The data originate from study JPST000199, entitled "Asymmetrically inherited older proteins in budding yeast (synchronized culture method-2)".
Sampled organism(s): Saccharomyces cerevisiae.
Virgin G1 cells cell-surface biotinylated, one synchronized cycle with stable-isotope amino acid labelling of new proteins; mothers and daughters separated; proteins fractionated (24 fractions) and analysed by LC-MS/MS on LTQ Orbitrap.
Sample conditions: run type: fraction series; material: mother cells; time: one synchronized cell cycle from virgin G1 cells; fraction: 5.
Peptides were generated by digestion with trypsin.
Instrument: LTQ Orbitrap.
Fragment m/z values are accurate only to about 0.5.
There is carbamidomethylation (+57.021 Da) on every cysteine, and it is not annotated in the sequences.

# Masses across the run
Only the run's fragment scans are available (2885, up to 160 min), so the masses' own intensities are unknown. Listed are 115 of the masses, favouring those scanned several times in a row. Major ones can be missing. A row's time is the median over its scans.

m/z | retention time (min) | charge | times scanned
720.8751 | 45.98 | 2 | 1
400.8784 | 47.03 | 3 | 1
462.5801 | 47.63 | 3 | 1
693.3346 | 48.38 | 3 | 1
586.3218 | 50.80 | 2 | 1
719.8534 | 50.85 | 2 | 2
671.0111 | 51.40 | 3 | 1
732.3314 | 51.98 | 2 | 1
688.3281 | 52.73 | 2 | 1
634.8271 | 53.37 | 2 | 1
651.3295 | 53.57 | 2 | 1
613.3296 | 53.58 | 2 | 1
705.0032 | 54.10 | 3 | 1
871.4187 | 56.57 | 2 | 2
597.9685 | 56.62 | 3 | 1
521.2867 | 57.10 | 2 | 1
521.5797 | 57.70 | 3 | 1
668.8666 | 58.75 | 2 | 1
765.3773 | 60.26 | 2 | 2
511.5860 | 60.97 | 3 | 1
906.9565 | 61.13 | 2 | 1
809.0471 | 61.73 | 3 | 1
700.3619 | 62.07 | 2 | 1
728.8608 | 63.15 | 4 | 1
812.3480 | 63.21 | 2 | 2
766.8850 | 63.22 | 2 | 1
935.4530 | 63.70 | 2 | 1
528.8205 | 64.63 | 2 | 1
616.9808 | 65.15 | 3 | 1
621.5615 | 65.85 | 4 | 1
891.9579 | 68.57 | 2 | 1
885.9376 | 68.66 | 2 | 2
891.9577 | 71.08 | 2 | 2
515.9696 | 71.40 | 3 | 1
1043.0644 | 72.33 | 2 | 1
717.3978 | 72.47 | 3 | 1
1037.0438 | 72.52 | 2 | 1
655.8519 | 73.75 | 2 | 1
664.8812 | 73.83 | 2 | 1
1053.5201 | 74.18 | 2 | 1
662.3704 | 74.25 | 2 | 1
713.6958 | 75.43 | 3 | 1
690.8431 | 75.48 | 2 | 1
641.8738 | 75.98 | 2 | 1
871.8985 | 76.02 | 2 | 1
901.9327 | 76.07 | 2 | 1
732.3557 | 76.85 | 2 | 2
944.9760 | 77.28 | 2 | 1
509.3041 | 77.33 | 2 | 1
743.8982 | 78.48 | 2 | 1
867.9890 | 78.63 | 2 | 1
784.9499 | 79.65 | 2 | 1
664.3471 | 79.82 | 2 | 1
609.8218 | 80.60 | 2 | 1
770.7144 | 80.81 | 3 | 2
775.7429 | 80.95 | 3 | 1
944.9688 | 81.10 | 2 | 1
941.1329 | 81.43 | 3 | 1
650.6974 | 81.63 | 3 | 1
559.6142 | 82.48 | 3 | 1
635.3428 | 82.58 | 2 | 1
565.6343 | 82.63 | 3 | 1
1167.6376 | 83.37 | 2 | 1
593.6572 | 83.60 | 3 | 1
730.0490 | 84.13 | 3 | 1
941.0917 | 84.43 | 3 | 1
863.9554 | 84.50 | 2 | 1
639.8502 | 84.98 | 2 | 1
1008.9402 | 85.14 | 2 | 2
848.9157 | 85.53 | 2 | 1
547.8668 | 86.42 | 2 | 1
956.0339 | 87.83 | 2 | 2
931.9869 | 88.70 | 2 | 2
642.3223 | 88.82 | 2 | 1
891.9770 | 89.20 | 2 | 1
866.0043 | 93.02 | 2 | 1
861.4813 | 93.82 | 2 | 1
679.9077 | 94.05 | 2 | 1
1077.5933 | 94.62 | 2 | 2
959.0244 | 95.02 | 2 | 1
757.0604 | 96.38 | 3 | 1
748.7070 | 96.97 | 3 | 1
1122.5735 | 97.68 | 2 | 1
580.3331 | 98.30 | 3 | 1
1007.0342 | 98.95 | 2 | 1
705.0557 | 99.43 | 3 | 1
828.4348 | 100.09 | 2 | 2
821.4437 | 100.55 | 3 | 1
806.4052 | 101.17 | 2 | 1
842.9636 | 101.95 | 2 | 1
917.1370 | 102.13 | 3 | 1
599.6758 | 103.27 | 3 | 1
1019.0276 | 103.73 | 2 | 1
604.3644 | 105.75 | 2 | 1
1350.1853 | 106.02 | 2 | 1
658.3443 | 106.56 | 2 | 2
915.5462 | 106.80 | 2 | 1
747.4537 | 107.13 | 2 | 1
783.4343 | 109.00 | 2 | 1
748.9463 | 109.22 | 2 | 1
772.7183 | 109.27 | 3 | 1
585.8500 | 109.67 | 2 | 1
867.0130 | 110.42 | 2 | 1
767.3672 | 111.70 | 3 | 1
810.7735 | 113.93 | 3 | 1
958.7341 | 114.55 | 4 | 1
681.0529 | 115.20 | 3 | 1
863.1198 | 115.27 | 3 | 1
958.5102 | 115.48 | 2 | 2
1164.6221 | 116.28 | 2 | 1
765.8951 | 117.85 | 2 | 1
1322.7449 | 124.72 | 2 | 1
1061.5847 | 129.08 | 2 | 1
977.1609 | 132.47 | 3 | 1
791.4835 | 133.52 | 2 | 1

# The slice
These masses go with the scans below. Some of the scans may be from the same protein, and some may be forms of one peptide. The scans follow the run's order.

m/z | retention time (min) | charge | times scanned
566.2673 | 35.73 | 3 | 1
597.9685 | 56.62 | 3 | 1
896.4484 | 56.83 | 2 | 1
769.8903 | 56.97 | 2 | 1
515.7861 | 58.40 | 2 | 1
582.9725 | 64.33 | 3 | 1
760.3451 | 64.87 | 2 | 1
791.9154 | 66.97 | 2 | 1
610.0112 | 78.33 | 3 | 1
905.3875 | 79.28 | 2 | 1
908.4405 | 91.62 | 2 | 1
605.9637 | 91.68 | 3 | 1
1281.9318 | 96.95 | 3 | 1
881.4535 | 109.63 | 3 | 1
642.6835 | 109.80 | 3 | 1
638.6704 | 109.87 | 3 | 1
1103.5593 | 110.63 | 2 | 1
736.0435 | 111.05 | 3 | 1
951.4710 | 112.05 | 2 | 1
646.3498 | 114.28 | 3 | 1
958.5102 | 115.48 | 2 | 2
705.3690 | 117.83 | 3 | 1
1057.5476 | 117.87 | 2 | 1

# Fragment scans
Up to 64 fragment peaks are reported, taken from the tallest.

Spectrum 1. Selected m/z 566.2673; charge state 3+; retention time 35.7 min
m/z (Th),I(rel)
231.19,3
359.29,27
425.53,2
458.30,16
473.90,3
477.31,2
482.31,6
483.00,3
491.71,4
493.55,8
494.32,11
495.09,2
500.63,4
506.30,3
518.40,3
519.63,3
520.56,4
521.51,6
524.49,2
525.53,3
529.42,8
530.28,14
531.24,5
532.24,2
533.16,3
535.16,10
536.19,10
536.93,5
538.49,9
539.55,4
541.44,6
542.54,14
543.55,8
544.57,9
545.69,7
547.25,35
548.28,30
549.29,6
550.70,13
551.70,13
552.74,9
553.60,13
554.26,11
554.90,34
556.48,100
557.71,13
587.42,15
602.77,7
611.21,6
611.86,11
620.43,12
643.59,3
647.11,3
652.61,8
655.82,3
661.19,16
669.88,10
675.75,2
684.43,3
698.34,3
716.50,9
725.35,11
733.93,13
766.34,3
Interpreted peaks:
- y3, 359.29
- y4, 458.30
- y5, 587.42
- y6, 716.50
- y12^2, 684.43
- y13^2, 733.93
- b2, 231.19
- b7, 766.34
- b11^2, 620.43
- b12^2, 669.88
Rank 1: TEVNHANTNEEVPSR
Estimated confidence: very strong, 99%
Source protein: Partitioning protein REP2 (REP2, P03872)

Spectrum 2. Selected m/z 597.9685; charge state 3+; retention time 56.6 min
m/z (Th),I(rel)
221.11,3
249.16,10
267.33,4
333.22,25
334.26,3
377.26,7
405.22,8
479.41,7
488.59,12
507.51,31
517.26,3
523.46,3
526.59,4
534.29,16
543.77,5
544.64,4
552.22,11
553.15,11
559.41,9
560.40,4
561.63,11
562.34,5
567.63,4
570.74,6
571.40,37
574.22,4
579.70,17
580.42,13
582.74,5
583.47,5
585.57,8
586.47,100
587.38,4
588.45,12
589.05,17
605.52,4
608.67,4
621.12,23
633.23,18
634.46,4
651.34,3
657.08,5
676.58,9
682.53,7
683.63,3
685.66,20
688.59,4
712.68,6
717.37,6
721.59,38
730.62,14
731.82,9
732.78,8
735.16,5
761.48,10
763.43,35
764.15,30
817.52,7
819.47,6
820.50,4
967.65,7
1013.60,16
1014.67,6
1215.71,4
Interpreted peaks:
- y2, 333.22
- y4, 559.41
- y6, 817.52
- y8, 1013.60
- y8^2, 507.51
- y9^2, 571.40
- y10^2, 621.12
- y11^2, 685.66
- y12^2, 735.16
- y13^2, 763.43
- b5, 552.22
- b6, 651.34
- b9^2, 488.59
- b10^2, 553.15
- b13^2, 730.62
- y11-H2O^2, 676.58
- b2-H2O, 249.16
- b4-H2O, 405.22
- b5-H2O, 534.29
- b6-H2O, 633.23
- b7-H2O, 761.48
- b11-H2O, 1215.71
- b13-H2O^2, 721.59
- y4 isotope, 560.40
- y8 isotope, 1014.67
Rank 1: EHGVEVKPVEEPEWK
Estimated confidence: very strong, 99%
Source protein: Inositol hexakisphosphate and diphosphoinositol-pentakisphosphate kinase (VIP1, Q06685)

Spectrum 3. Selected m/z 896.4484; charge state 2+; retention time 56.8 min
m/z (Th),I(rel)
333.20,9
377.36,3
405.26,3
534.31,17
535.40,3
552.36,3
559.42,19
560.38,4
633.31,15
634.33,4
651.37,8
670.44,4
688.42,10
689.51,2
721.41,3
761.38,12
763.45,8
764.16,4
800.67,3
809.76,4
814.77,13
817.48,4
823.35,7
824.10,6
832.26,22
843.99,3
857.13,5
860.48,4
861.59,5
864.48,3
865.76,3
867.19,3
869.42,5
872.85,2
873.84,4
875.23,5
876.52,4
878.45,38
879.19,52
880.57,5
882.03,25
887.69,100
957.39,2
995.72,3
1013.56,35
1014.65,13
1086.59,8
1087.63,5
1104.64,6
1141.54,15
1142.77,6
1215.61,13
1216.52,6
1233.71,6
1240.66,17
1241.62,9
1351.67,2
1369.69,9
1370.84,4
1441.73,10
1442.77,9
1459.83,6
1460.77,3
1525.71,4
The same neutral mass as scan 2, at another charge and at about the same time. Recurring here: that scan's b5, b6, y2, y4, y6, y8 and y13^2.
Interpreted peaks:
- y2, 333.20
- y4, 559.42
- y5, 688.42
- y6, 817.48
- y8, 1013.56
- y9, 1141.54
- y10, 1240.66
- y11, 1369.69
- y13^2, 763.45
- y14^2, 832.26
- b5, 552.36
- b6, 651.37
- b8, 876.52
- b10, 1104.64
- b11, 1233.71
- b13, 1459.83
- y5-H2O, 670.44
- y11-H2O, 1351.67
- b4-H2O, 405.26
- b5-H2O, 534.31
- b6-H2O, 633.31
- b7-H2O, 761.38
- b10-H2O, 1086.59
- b11-H2O, 1215.61
- b13-H2O, 1441.73
- parent-H2O^2, 887.69
- b5-H2O isotope, 535.40
- y4 isotope, 560.38
- y5 isotope, 689.51
- y8 isotope, 1014.65
- y10 isotope, 1241.62
- y11 isotope, 1370.84
- b13-H2O isotope, 1442.77
- b13 isotope, 1460.77
Rank 1: EHGVEVKPVEEPEWK
Estimated confidence: very strong, 99%
Source protein: Inositol hexakisphosphate and diphosphoinositol-pentakisphosphate kinase (VIP1, Q06685)

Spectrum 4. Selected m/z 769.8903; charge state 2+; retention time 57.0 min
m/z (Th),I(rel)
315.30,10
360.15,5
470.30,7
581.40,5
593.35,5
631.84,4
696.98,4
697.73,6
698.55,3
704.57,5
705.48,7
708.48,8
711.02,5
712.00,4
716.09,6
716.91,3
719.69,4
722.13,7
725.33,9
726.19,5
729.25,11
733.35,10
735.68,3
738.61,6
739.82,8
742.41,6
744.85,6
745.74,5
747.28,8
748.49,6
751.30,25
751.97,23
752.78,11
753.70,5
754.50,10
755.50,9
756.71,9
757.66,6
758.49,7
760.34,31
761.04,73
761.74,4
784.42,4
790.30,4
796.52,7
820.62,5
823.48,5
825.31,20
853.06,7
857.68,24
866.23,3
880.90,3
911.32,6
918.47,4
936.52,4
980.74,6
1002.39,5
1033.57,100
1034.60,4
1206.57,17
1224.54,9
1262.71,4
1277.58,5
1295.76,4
Interpreted peaks:
- y3, 315.30
- y5, 593.35
- y7, 823.48
- y8, 936.52
- y9, 1033.57
- y10^2, 581.40
- y11, 1262.71
- b10, 1224.54
- b11, 1295.76
- b3-H2O, 360.15
- b10-H2O, 1206.57
- b11-H2O, 1277.58
- parent-H2O^2, 761.04
- y9 isotope, 1034.60
Rank 1: EFTKPITEYDAPK
Estimated confidence: very strong, 99%
Source protein: Regulator of Ty1 transposition protein 107 (RTT107, P38850)

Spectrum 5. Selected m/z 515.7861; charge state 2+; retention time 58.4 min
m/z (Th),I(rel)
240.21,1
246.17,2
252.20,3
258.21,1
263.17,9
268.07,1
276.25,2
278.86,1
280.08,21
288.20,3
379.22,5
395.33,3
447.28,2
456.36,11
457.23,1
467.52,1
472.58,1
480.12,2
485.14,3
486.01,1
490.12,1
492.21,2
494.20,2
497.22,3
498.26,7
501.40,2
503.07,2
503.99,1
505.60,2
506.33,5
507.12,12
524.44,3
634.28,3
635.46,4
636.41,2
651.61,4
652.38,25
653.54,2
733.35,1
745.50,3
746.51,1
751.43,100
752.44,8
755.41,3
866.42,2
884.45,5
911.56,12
Interpreted peaks:
- y3, 379.22
- y6, 751.43
- b2, 280.08
- b3, 395.33
- b4, 524.44
- b5, 652.38
- b2-NH3, 263.17
- b4-H2O, 506.33
- b5-H2O, 634.28
- b5-NH3, 635.46
- a2, 252.20
- b5 isotope, 653.54
- y6 isotope, 752.44
Rank 1: K(+4)FDEQEVK(+4)
Estimated confidence: very strong, 98%
Source protein: Nuclear migration protein JNM1 (JNM1, P36224)

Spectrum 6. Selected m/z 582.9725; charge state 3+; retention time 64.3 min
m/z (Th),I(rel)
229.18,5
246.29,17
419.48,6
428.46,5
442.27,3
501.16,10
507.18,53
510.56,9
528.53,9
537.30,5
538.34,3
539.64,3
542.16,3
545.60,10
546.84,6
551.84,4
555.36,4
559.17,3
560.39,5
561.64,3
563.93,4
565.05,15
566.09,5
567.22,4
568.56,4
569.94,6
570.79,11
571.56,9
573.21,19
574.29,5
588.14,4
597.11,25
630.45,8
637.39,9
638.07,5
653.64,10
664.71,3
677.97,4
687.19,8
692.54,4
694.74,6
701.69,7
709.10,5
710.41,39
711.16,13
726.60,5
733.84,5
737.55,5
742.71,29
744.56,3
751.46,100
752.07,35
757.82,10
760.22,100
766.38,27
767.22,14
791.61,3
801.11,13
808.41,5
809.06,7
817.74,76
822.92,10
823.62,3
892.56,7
Interpreted peaks:
- y2, 246.29
- y7^2, 428.46
- y9^2, 528.53
- y10^2, 597.11
- y11^2, 653.64
- y12^2, 710.41
- y13^2, 760.22
- y13^3, 507.18
- y14^2, 817.74
- y14^3, 545.60
- b4, 442.27
- b5, 555.36
- b8, 892.56
- b11^2, 630.45
- b12^2, 687.19
- b13^2, 751.46
- b14^2, 801.11
- b5-H2O, 537.30
- b10-H2O^2, 570.79
Rank 1: IDVNIHAEEHTIEVK
Estimated confidence: very strong, 99%
Source protein: DNA topoisomerase 2 (TOP2, P06786)

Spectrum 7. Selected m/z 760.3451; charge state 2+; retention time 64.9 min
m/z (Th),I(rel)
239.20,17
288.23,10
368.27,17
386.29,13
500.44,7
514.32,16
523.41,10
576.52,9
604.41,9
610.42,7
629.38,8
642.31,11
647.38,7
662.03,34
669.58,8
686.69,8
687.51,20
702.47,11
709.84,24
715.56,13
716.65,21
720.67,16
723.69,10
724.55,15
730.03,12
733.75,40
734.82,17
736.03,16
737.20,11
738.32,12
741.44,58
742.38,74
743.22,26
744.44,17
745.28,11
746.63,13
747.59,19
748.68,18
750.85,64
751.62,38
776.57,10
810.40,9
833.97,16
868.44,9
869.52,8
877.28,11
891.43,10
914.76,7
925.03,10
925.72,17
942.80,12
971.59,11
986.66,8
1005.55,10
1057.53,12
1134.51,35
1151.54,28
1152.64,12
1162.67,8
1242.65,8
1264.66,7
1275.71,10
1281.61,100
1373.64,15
Interpreted peaks:
- y6, 647.38
- y7, 776.57
- y8, 891.43
- y10, 1134.51
- y11, 1281.61
- y12^2, 709.84
- b2, 239.20
- b3, 386.29
- b4, 500.44
- b5, 629.38
- b8, 986.66
- b9, 1057.53
- b11, 1242.65
- b12, 1373.64
- b12^2, 687.51
- y11-NH3, 1264.66
- b3-H2O, 368.27
- parent-H2O^2, 750.85
Rank 1: THFNEDELANAMK
Estimated confidence: very strong, 99%
Source protein: Rho-GTPase-activating protein RGD2 (RGD2, P43556)

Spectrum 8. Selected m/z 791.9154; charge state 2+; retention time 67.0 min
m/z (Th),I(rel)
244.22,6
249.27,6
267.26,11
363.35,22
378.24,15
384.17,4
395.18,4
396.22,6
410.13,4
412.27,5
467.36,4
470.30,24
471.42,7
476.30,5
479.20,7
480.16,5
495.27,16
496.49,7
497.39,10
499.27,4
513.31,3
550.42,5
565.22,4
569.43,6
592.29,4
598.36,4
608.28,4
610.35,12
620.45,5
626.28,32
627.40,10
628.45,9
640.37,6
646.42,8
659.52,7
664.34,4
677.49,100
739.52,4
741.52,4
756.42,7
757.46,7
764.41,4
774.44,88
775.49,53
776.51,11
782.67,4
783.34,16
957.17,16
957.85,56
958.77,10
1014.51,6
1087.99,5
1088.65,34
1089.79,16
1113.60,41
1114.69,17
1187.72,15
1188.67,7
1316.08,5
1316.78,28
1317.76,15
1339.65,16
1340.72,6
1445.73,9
Interpreted peaks:
- y4, 476.30
- y6, 646.42
- y9, 957.85
- y10, 1088.65
- y11, 1187.72
- y12, 1316.78
- y13, 1445.73
- b2, 267.26
- b3, 396.22
- b4, 495.27
- b5, 626.28
- y9-H2O^2, 470.30
- b2-H2O, 249.27
- b3-H2O, 378.24
- b5-H2O, 608.28
- a4, 467.36
- a5, 598.36
- b5 isotope, 627.40
- y9 isotope, 958.77
- y10 isotope, 1089.79
- y11 isotope, 1188.67
- y12 isotope, 1317.76
Rank 1: HEEVMPLTAVPEPK(+6)
Estimated confidence: very strong, 99%
Source protein: Ribosome biogenesis protein ERB1 (ERB1, Q04660)

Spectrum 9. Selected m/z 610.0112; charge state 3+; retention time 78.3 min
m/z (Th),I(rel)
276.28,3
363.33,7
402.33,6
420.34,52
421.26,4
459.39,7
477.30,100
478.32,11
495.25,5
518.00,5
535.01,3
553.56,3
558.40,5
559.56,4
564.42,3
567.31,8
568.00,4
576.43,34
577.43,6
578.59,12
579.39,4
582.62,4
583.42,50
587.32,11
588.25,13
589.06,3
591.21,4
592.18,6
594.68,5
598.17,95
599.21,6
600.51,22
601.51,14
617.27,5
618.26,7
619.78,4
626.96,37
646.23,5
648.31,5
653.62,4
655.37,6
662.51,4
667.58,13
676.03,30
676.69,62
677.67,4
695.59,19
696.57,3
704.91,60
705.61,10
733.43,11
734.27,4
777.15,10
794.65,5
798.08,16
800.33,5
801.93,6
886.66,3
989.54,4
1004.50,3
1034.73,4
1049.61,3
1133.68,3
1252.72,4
Interpreted peaks: none
Rank 1: unknown

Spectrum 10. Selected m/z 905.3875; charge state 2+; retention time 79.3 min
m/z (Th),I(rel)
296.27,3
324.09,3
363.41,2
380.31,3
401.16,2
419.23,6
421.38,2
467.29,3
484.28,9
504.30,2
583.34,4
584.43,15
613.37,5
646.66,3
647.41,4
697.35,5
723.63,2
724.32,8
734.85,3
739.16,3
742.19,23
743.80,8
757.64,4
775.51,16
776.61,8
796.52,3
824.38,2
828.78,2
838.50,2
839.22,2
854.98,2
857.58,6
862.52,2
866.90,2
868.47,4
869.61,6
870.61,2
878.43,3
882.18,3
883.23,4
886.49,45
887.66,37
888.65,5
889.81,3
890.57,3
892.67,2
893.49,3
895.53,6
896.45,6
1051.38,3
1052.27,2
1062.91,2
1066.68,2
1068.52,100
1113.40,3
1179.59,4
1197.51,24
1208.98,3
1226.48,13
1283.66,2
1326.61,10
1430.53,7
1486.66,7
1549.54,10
Interpreted peaks:
- y4, 380.31
- y6, 584.43
- y7, 697.35
- y8, 857.58
- y10, 1068.52
- y11, 1197.51
- y12, 1326.61
- y13, 1486.66
- y13^2, 743.80
- b2, 324.09
- b3, 484.28
- b4, 613.37
- b5, 742.19
- b6, 839.22
- b8, 1113.40
- b9, 1226.48
- b11, 1430.53
- y11-H2O, 1179.59
- b5-H2O, 724.32
Rank 1: CYCEEPNCIGFLGGK(+6)
Estimated confidence: very strong, 99%
Source protein: Histone-lysine N-methyltransferase, H3 lysine-36 specific (SET2, P46995)

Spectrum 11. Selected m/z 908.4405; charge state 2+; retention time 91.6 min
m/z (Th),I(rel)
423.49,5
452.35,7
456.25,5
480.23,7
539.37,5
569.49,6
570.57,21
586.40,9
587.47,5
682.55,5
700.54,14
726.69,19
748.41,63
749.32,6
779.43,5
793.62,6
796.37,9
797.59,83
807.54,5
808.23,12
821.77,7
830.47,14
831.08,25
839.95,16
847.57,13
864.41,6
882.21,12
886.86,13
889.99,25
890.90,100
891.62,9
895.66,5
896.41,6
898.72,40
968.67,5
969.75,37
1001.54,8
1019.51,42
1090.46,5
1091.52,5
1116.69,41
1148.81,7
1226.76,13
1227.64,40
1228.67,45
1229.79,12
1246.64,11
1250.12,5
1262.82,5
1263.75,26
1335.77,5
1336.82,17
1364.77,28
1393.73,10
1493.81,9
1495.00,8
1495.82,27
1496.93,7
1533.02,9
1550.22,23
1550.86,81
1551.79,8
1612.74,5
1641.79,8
Interpreted peaks:
- y3, 423.49
- y4, 570.57
- y6, 726.69
- y7, 797.59
- y9, 969.75
- y10, 1116.69
- y11, 1263.75
- y12, 1364.77
- y13, 1493.81
- y14, 1550.86
- y15^2, 839.95
- b4, 452.35
- b6, 700.54
- b7, 847.57
- b9, 1019.51
- b10, 1090.46
- b12, 1246.64
- b13, 1393.73
- y8-NH3, 895.66
- y15-H2O^2, 831.08
- b6-H2O, 682.55
- b7-NH3, 830.47
- b9-H2O, 1001.54
- b12-H2O, 1228.67
- b12-H2O isotope, 1229.79
- y13 isotope, 1495.00
- y14 isotope, 1551.79
Rank 1: HQGETFFGDAGVFLER(+6)
Estimated confidence: very strong, 99%
Source protein: Urea amidolyase (DUR1,2, P32528)

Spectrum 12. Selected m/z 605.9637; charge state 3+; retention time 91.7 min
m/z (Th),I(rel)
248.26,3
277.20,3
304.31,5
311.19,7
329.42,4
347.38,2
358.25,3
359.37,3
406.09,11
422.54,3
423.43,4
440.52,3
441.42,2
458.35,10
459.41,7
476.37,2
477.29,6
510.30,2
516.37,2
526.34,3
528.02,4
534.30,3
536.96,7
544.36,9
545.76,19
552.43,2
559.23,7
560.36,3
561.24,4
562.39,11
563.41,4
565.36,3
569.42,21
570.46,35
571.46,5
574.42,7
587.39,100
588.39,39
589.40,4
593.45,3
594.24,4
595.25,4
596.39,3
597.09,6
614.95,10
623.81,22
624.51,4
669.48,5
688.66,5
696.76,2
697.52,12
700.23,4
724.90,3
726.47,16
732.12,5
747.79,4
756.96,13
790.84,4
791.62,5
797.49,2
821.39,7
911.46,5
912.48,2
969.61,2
The same neutral mass as scan 11, at another charge and at about the same time. The peaks in common include scan 11's b6, y4, y6, y7 and y9.
Interpreted peaks:
- y4, 570.46
- y5, 669.48
- y6, 726.47
- y7, 797.49
- y9, 969.61
- b6, 700.23
- b10^2, 545.76
- b13^2, 697.52
- y3-NH3, 406.09
- b12-H2O^2, 614.95
- y4 isotope, 571.46
Rank 1: HQGETFFGDAGVFLER(+6)
Estimated confidence: very strong, 99%
Source protein: Urea amidolyase (DUR1,2, P32528)

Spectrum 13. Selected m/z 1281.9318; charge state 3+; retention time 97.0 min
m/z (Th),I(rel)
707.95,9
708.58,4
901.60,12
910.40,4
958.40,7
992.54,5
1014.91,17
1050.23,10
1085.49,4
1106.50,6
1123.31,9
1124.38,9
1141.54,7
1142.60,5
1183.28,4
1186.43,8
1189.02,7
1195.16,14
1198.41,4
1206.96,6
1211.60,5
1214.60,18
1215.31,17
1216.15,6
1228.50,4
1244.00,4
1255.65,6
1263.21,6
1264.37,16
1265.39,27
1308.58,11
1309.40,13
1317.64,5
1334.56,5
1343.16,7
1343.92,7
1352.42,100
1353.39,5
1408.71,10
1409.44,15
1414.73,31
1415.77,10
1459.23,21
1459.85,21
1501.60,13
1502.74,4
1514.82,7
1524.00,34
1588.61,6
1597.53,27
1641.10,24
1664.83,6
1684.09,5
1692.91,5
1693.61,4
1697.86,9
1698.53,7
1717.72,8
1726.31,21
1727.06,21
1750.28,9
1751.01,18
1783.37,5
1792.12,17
Interpreted peaks:
- y9, 992.54
- y12, 1317.64
- y13, 1414.73
- y13^2, 707.95
- y14, 1501.60
- y15, 1664.83
- y16^2, 901.60
- y18^2, 1014.91
- y19^2, 1050.23
- y20^2, 1085.49
- y23^2, 1214.60
- y24^2, 1265.39
- y25^2, 1308.58
- y26^2, 1352.42
- y27^2, 1408.71
- y28^2, 1459.23
- y29^2, 1524.00
- y30^2, 1597.53
- y31^2, 1641.10
- y32^2, 1697.86
- y33^2, 1726.31
- y34^2, 1792.12
- y34^3, 1195.16
- b10, 1141.54
- b11, 1228.50
- b24^2, 1264.37
- b32^2, 1692.91
- b33^2, 1750.28
- y26-H2O^2, 1343.16
- y29-H2O^2, 1514.82
- b8-NH3, 910.40
- b10-NH3, 1124.38
- y13 isotope, 1415.77
- y14 isotope, 1502.74
Rank 1: NFMGNSFETISSTGSNAAIIHYSPPVENSSMIDPTK
Estimated confidence: very strong, 99%
Source protein: Putative Xaa-Pro aminopeptidase FRA1 (FRA1, Q07825)

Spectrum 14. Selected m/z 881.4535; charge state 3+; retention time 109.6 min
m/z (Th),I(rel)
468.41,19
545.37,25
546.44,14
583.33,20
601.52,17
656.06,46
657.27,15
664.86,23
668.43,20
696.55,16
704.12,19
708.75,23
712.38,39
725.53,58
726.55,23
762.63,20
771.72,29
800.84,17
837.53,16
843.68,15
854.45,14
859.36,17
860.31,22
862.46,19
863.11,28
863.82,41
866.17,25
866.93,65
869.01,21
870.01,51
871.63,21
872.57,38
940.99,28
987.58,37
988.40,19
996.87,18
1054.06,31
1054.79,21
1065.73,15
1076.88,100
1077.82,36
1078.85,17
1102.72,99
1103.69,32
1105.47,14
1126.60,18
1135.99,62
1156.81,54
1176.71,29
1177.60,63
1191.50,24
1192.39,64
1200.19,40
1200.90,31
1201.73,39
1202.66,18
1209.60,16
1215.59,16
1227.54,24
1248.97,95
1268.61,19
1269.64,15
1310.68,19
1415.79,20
Interpreted peaks:
- y4, 468.41
- y6, 668.43
- y7, 725.53
- y8, 872.57
- y9, 987.58
- y10, 1102.72
- y11, 1201.73
- y11^2, 601.52
- y13, 1415.79
- y13^2, 708.75
- y19^2, 1054.06
- y20^2, 1135.99
- y21^2, 1200.19
- y21^3, 800.84
- y22^3, 843.68
- b10, 1227.54
- b11^2, 664.86
- b20^2, 1156.81
- b21^2, 1192.39
- b22^2, 1248.97
- b10-H2O, 1209.60
- b11-H2O, 1310.68
- b11-H2O^2, 656.06
- y7 isotope, 726.55
- y9 isotope, 988.40
- y10 isotope, 1103.69
- y11 isotope, 1202.66
Rank 1: NEEYNLLHTITLVDDFGSIHALK
Estimated confidence: very strong, 99%
Source protein: Killer toxin-resistance protein 5 (KRE5, P22023)

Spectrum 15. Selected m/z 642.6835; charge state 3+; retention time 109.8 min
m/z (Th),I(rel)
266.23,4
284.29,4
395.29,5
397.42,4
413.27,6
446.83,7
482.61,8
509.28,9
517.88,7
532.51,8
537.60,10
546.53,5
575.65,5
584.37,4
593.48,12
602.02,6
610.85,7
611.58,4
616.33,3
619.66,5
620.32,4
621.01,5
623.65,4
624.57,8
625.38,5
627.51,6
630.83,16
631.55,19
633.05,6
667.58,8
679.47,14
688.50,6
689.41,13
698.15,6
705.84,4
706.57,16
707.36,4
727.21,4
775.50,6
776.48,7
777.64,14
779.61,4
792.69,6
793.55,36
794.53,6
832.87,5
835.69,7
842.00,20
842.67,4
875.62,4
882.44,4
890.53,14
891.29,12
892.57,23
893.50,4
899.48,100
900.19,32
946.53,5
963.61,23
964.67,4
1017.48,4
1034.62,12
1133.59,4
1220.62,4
Interpreted peaks:
- y4, 532.51
- y5, 679.47
- y6, 793.55
- y7, 892.57
- y7^2, 446.83
- y9^2, 546.53
- y10^2, 610.85
- y11^2, 667.58
- b5, 593.48
- b6, 706.57
- b7, 835.69
- b9, 1034.62
- b9^2, 517.88
- b11^2, 624.57
- b12^2, 698.15
- y6-H2O, 775.50
- y6-NH3, 776.48
- y9-H2O^2, 537.60
- b6-H2O, 688.50
- y8^2 or b8^2, 482.61
- y8 or b8, 963.61
- y6 isotope, 794.53
- y7 isotope, 893.50
Rank 1: K(+6)DETLIEQAVNFLEHK(+6)
Estimated confidence: very strong, 99%
Source protein: tRNA endonuclease VMS1 (VMS1, Q04311)

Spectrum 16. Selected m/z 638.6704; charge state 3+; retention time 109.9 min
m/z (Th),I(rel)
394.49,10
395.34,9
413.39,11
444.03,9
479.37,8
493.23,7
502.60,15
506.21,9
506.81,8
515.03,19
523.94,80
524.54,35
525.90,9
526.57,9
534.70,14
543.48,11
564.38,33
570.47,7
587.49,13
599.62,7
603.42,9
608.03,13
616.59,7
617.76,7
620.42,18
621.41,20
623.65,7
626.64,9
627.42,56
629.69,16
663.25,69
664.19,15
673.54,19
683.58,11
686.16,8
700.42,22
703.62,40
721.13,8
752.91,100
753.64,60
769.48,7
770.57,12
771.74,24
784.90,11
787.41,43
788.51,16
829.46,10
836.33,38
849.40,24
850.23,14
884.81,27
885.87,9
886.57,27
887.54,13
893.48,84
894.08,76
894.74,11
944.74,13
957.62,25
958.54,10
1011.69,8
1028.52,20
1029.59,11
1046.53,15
Interpreted peaks:
- y3, 413.39
- y5, 673.54
- y6, 787.41
- y6^2, 394.49
- y7, 886.57
- y9^2, 543.48
- y10^2, 608.03
- y12^2, 721.13
- y13^2, 771.74
- y14^2, 836.33
- y15^2, 893.48
- b5, 587.49
- b6, 700.42
- b7, 829.46
- b9, 1028.52
- b10^2, 564.38
- b11^2, 621.41
- y6-H2O, 769.48
- b5-NH3, 570.47
- b12-H2O^2, 686.16
- y8^2 or b8^2, 479.37
- b9^2 or y13^3, 515.03
- b15^2 or y15-H2O^2, 884.81
- y8 or b8, 957.62
- y6 isotope, 788.51
- y7 isotope, 887.54
- b9 isotope, 1029.59
Rank 1: KDETLIEQAVNFLEHK
Estimated confidence: very strong, 99%
Source protein: tRNA endonuclease VMS1 (VMS1, Q04311)

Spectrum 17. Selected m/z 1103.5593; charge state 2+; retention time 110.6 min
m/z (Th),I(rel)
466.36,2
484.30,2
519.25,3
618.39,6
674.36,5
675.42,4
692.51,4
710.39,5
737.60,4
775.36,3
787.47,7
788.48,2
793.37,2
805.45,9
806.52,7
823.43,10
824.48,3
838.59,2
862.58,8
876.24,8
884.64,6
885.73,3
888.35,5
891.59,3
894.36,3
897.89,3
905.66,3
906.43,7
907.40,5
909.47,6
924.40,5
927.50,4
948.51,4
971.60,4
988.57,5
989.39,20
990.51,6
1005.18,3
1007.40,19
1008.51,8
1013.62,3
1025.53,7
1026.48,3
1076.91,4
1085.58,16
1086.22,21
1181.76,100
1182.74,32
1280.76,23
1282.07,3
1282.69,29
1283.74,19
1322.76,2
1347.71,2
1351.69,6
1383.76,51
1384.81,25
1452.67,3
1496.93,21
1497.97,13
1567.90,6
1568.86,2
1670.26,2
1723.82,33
Interpreted peaks:
- y6, 737.60
- y7, 884.64
- y8, 1013.62
- y10, 1181.76
- y11, 1282.69
- y12, 1383.76
- y13, 1496.93
- y14, 1567.90
- y18^2, 988.57
- b7, 710.39
- b8, 823.43
- b9, 924.40
- b10, 1025.53
- b13, 1322.76
- b8-H2O, 805.45
- b9-H2O, 906.43
- b10-H2O, 1007.40
- b8 isotope, 824.48
- y7 isotope, 885.73
- b10-H2O isotope, 1008.51
- b10 isotope, 1026.48
- y10 isotope, 1182.74
- y11 isotope, 1283.74
- y12 isotope, 1384.81
- y13 isotope, 1497.97
- y14 isotope, 1568.86
Rank 1: VMYGSTAITTPAEFLNEISR(+6)
Estimated confidence: very strong, 99%
Source protein: Protein SLY1 (SLY1, P22213)

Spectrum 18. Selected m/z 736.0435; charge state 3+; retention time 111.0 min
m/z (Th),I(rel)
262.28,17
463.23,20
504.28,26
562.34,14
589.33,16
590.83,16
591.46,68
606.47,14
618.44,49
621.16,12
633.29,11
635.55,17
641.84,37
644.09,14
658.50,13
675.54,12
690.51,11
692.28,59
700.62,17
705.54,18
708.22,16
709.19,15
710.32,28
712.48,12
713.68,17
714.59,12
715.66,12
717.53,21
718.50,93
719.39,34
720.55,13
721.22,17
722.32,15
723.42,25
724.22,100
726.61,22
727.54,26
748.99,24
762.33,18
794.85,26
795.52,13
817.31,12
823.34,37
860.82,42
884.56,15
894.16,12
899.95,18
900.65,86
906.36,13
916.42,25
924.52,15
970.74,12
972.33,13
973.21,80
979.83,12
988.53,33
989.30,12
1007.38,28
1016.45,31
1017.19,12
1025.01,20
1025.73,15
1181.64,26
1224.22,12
The same neutral mass as scan 17, in a different charge state and at about the same time. The peaks in common include that scan's b7, b8, b9, y7, y10 and y18^2.
Interpreted peaks:
- y7, 884.56
- y10, 1181.64
- y10^2, 591.46
- y11^2, 641.84
- y13^2, 748.99
- y18^2, 988.53
- b7, 710.32
- b8, 823.34
- b9, 924.52
- b6-H2O, 621.16
- b9-H2O, 906.36
- b10-H2O^2, 504.28
- y12^2 or b7-H2O, 692.28
Rank 1: VMYGSTAITTPAEFLNEISR(+6)
Estimated confidence: strong, 90%
Source protein: Protein SLY1 (SLY1, P22213)

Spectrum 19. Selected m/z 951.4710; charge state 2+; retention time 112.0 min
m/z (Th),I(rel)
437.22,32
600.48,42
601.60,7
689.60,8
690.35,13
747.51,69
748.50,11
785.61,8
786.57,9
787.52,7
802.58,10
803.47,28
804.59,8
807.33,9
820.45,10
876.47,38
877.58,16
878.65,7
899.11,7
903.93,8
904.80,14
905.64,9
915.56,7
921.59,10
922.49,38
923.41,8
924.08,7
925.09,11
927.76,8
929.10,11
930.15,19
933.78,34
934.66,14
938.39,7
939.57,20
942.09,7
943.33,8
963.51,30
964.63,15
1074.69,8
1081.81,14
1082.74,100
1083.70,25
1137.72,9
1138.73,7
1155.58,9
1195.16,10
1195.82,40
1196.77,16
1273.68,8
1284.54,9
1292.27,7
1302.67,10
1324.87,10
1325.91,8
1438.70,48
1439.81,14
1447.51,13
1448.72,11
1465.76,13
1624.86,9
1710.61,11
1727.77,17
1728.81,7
Interpreted peaks:
- y8, 1082.74
- y9, 1195.82
- y10, 1324.87
- y11, 1438.70
- y13, 1624.86
- b7, 820.45
- b8, 933.78
- b6-H2O, 689.60
- b6-NH3, 690.35
- b7-H2O, 802.58
- b7-NH3, 803.47
- b8-H2O, 915.56
- b7-NH3 isotope, 804.59
- b8 isotope, 934.66
- y8 isotope, 1083.70
- y9 isotope, 1196.77
- y10 isotope, 1325.91
- y11 isotope, 1439.81
Rank 1: YNSVNEILSEFYYVR(+6)
Estimated confidence: moderate, 80%
Not ruled out: something else - very weak, 20%
Source protein: DNA topoisomerase 2 (TOP2, P06786), if the peptide is right

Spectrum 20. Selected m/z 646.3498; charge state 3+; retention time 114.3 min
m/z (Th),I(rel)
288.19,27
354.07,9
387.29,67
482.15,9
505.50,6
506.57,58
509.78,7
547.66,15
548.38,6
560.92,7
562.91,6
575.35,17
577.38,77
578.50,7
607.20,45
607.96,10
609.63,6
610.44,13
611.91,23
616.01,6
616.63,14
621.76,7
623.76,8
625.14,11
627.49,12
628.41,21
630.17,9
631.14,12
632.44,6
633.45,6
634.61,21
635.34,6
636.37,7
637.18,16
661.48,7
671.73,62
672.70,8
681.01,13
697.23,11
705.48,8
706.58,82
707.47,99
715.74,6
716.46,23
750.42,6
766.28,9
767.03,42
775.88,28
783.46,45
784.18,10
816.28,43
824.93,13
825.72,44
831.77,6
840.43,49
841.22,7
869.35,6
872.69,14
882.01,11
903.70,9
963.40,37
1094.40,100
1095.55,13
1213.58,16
Interpreted peaks:
- y9, 1094.40
- y9^2, 547.66
- y10^2, 616.63
- y14^2, 840.43
- y14^3, 560.92
- b6, 706.58
- b6^2, 354.07
- y15-H2O^2, 882.01
- b5-H2O, 575.35
- b9-H2O^2, 505.50
- y9 isotope, 1095.55
Rank 1: RTSTFLHSPIQKQHEK
Estimated confidence: strong, 85%
Not ruled out: something else - very weak, 15%
Source protein: Cell wall integrity and stress response component 4 (WSC4, P38739)

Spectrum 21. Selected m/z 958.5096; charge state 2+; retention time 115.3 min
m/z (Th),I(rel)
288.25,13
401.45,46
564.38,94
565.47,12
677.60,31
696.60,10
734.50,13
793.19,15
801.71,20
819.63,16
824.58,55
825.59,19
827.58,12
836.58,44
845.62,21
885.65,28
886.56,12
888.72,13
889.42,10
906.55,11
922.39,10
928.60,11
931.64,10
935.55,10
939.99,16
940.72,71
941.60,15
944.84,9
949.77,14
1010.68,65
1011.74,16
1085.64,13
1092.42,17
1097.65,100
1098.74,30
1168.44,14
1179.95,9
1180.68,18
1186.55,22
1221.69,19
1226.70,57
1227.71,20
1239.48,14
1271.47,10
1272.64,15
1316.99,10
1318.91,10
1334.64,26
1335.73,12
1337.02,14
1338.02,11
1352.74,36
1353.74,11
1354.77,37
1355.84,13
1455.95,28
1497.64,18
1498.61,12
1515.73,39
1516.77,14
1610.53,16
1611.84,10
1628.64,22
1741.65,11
Interpreted peaks:
- y2, 288.25
- y3, 401.45
- y4, 564.38
- y5, 677.60
- y6, 824.58
- y8, 1010.68
- y9, 1097.65
- y10, 1226.70
- y11, 1354.77
- y12, 1455.95
- y14^2, 845.62
- b7, 819.63
- b8, 906.55
- b12, 1352.74
- b13, 1515.73
- y14-H2O^2, 836.58
- b8-NH3, 889.42
- b11-H2O, 1221.69
- b12-H2O, 1334.64
- b14-NH3, 1611.84
- y7-H2O or a9, 935.55
- parent-H2O^2, 949.77
- y4 isotope, 565.47
- y6 isotope, 825.59
- y8 isotope, 1011.74
- y9 isotope, 1098.74
- y10 isotope, 1227.71
- b12 isotope, 1353.74
- y11 isotope, 1355.84
- b13 isotope, 1516.77
Rank 1: ILSFTQESGEFLYILR
Estimated confidence: very strong, 99%
Source protein: Outer spore wall assembly protein SHE10 (SHE10, P53075)

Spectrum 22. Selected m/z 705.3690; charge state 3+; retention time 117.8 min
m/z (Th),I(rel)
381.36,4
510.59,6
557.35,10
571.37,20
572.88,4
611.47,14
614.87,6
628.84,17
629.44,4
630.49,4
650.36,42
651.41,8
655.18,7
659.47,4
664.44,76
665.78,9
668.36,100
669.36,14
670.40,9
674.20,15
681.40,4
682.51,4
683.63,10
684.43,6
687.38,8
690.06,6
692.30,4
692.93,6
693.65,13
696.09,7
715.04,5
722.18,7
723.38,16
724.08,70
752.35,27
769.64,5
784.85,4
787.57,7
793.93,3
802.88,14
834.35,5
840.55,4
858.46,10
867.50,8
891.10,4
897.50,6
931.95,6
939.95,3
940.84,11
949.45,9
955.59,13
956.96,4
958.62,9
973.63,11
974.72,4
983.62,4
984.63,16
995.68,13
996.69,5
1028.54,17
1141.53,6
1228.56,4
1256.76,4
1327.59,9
Interpreted peaks:
- y6, 674.20
- y7, 787.57
- y8, 858.46
- y9, 973.63
- y14^2, 784.85
- y17^2, 958.62
- b6, 659.47
- b8, 897.50
- b9, 1028.54
- b10, 1141.53
- b10^2, 571.37
- b11, 1256.76
- b11^2, 628.84
- b12, 1327.59
- b12^2, 664.44
- y8-H2O, 840.55
- y17-H2O^2, 949.45
- y9 isotope, 974.72
Rank 1: VVEFAITHMIDALGTEFSK(+6)
Estimated confidence: very strong, 99%
Source protein: Proteasome subunit alpha type-1 (SCL1, P21243)

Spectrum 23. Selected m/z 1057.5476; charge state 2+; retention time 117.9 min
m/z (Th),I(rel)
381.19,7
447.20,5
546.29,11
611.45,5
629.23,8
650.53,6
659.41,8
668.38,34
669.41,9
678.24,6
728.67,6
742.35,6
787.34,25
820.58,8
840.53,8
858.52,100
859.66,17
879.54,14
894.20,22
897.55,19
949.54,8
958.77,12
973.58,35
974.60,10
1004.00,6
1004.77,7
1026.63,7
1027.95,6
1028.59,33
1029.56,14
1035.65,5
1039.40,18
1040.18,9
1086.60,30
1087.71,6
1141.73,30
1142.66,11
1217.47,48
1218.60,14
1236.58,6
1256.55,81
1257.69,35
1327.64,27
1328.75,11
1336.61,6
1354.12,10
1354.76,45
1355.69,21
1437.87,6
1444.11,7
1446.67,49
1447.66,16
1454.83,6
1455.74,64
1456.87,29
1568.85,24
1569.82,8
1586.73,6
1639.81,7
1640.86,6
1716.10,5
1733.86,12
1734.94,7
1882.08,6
Same neutral mass as scan 22, in a different charge state and at about the same time. Recurring here: scan 22's b9, b10, b11, b12, y7, y8, y9 and y17^2.
Interpreted peaks:
- y7, 787.34
- y8, 858.52
- y9, 973.58
- y10, 1086.60
- y11, 1217.47
- y12, 1354.76
- y13, 1455.74
- y13^2, 728.67
- y14, 1568.85
- y15, 1639.81
- y15^2, 820.58
- y16^2, 894.20
- y17^2, 958.77
- b5, 546.29
- b6, 659.41
- b8, 897.55
- b9, 1028.59
- b10, 1141.73
- b11, 1256.55
- b12, 1327.64
- y8-H2O, 840.53
- y12-H2O, 1336.61
- y13-H2O, 1437.87
- y17-H2O^2, 949.54
- b7-H2O, 742.35
- b8-H2O, 879.54
- a4, 447.20
- y8 isotope, 859.66
- y9 isotope, 974.60
- b9 isotope, 1029.56
- y10 isotope, 1087.71
- b10 isotope, 1142.66
- y11 isotope, 1218.60
- b11 isotope, 1257.69
- b12 isotope, 1328.75
- y12 isotope, 1355.69
- y13 isotope, 1456.87
- y14 isotope, 1569.82
- y15 isotope, 1640.86
Rank 1: VVEFAITHMIDALGTEFSK(+6)
Estimated confidence: very strong, 99%
Source protein: Proteasome subunit alpha type-1 (SCL1, P21243)

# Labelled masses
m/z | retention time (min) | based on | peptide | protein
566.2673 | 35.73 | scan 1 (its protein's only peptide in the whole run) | TEVNHANTNEEVPSR | REP2 (rests on one peptide)
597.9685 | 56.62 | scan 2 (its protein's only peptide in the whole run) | EHGVEVKPVEEPEWK | VIP1 (rests on one peptide)
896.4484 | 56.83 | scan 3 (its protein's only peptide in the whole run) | EHGVEVKPVEEPEWK | VIP1 (rests on one peptide)
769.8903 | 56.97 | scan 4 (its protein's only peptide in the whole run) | EFTKPITEYDAPK | RTT107 (rests on one peptide)
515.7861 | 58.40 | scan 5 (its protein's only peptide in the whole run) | K(+4)FDEQEVK(+4) | JNM1 (rests on one peptide)
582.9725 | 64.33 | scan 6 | IDVNIHAEEHTIEVK | TOP2
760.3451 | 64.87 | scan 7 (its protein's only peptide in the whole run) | THFNEDELANAMK | RGD2 (rests on one peptide)
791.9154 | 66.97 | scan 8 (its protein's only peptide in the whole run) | HEEVMPLTAVPEPK(+6) | ERB1 (rests on one peptide)
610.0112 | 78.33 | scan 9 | unlabelled | -
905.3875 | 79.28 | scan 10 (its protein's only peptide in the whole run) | CYCEEPNCIGFLGGK(+6) | SET2 (rests on one peptide)
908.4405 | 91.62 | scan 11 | HQGETFFGDAGVFLER(+6) | DUR1,2
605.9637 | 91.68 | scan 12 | HQGETFFGDAGVFLER(+6) | DUR1,2
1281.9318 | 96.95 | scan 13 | NFMGNSFETISSTGSNAAIIHYSPPVENSSMIDPTK | FRA1
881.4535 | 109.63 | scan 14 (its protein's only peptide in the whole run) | NEEYNLLHTITLVDDFGSIHALK | KRE5 (rests on one peptide)
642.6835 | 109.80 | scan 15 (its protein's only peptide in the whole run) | K(+6)DETLIEQAVNFLEHK(+6) | VMS1 (rests on one peptide)
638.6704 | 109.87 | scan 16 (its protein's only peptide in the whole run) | KDETLIEQAVNFLEHK | VMS1 (rests on one peptide)
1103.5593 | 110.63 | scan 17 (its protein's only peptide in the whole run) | VMYGSTAITTPAEFLNEISR(+6) | SLY1 (rests on one peptide)
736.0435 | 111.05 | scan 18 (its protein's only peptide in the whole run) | VMYGSTAITTPAEFLNEISR(+6) | SLY1 (rests on one peptide)
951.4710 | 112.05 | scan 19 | YNSVNEILSEFYYVR(+6) (uncertain) | TOP2, if the peptide is right
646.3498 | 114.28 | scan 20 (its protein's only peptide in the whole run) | RTSTFLHSPIQKQHEK | WSC4 (rests on one peptide)
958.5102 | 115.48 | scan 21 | ILSFTQESGEFLYILR | SHE10
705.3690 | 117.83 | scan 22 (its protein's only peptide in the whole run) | VVEFAITHMIDALGTEFSK(+6) | SCL1 (rests on one peptide)
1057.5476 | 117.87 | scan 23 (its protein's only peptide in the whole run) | VVEFAITHMIDALGTEFSK(+6) | SCL1 (rests on one peptide)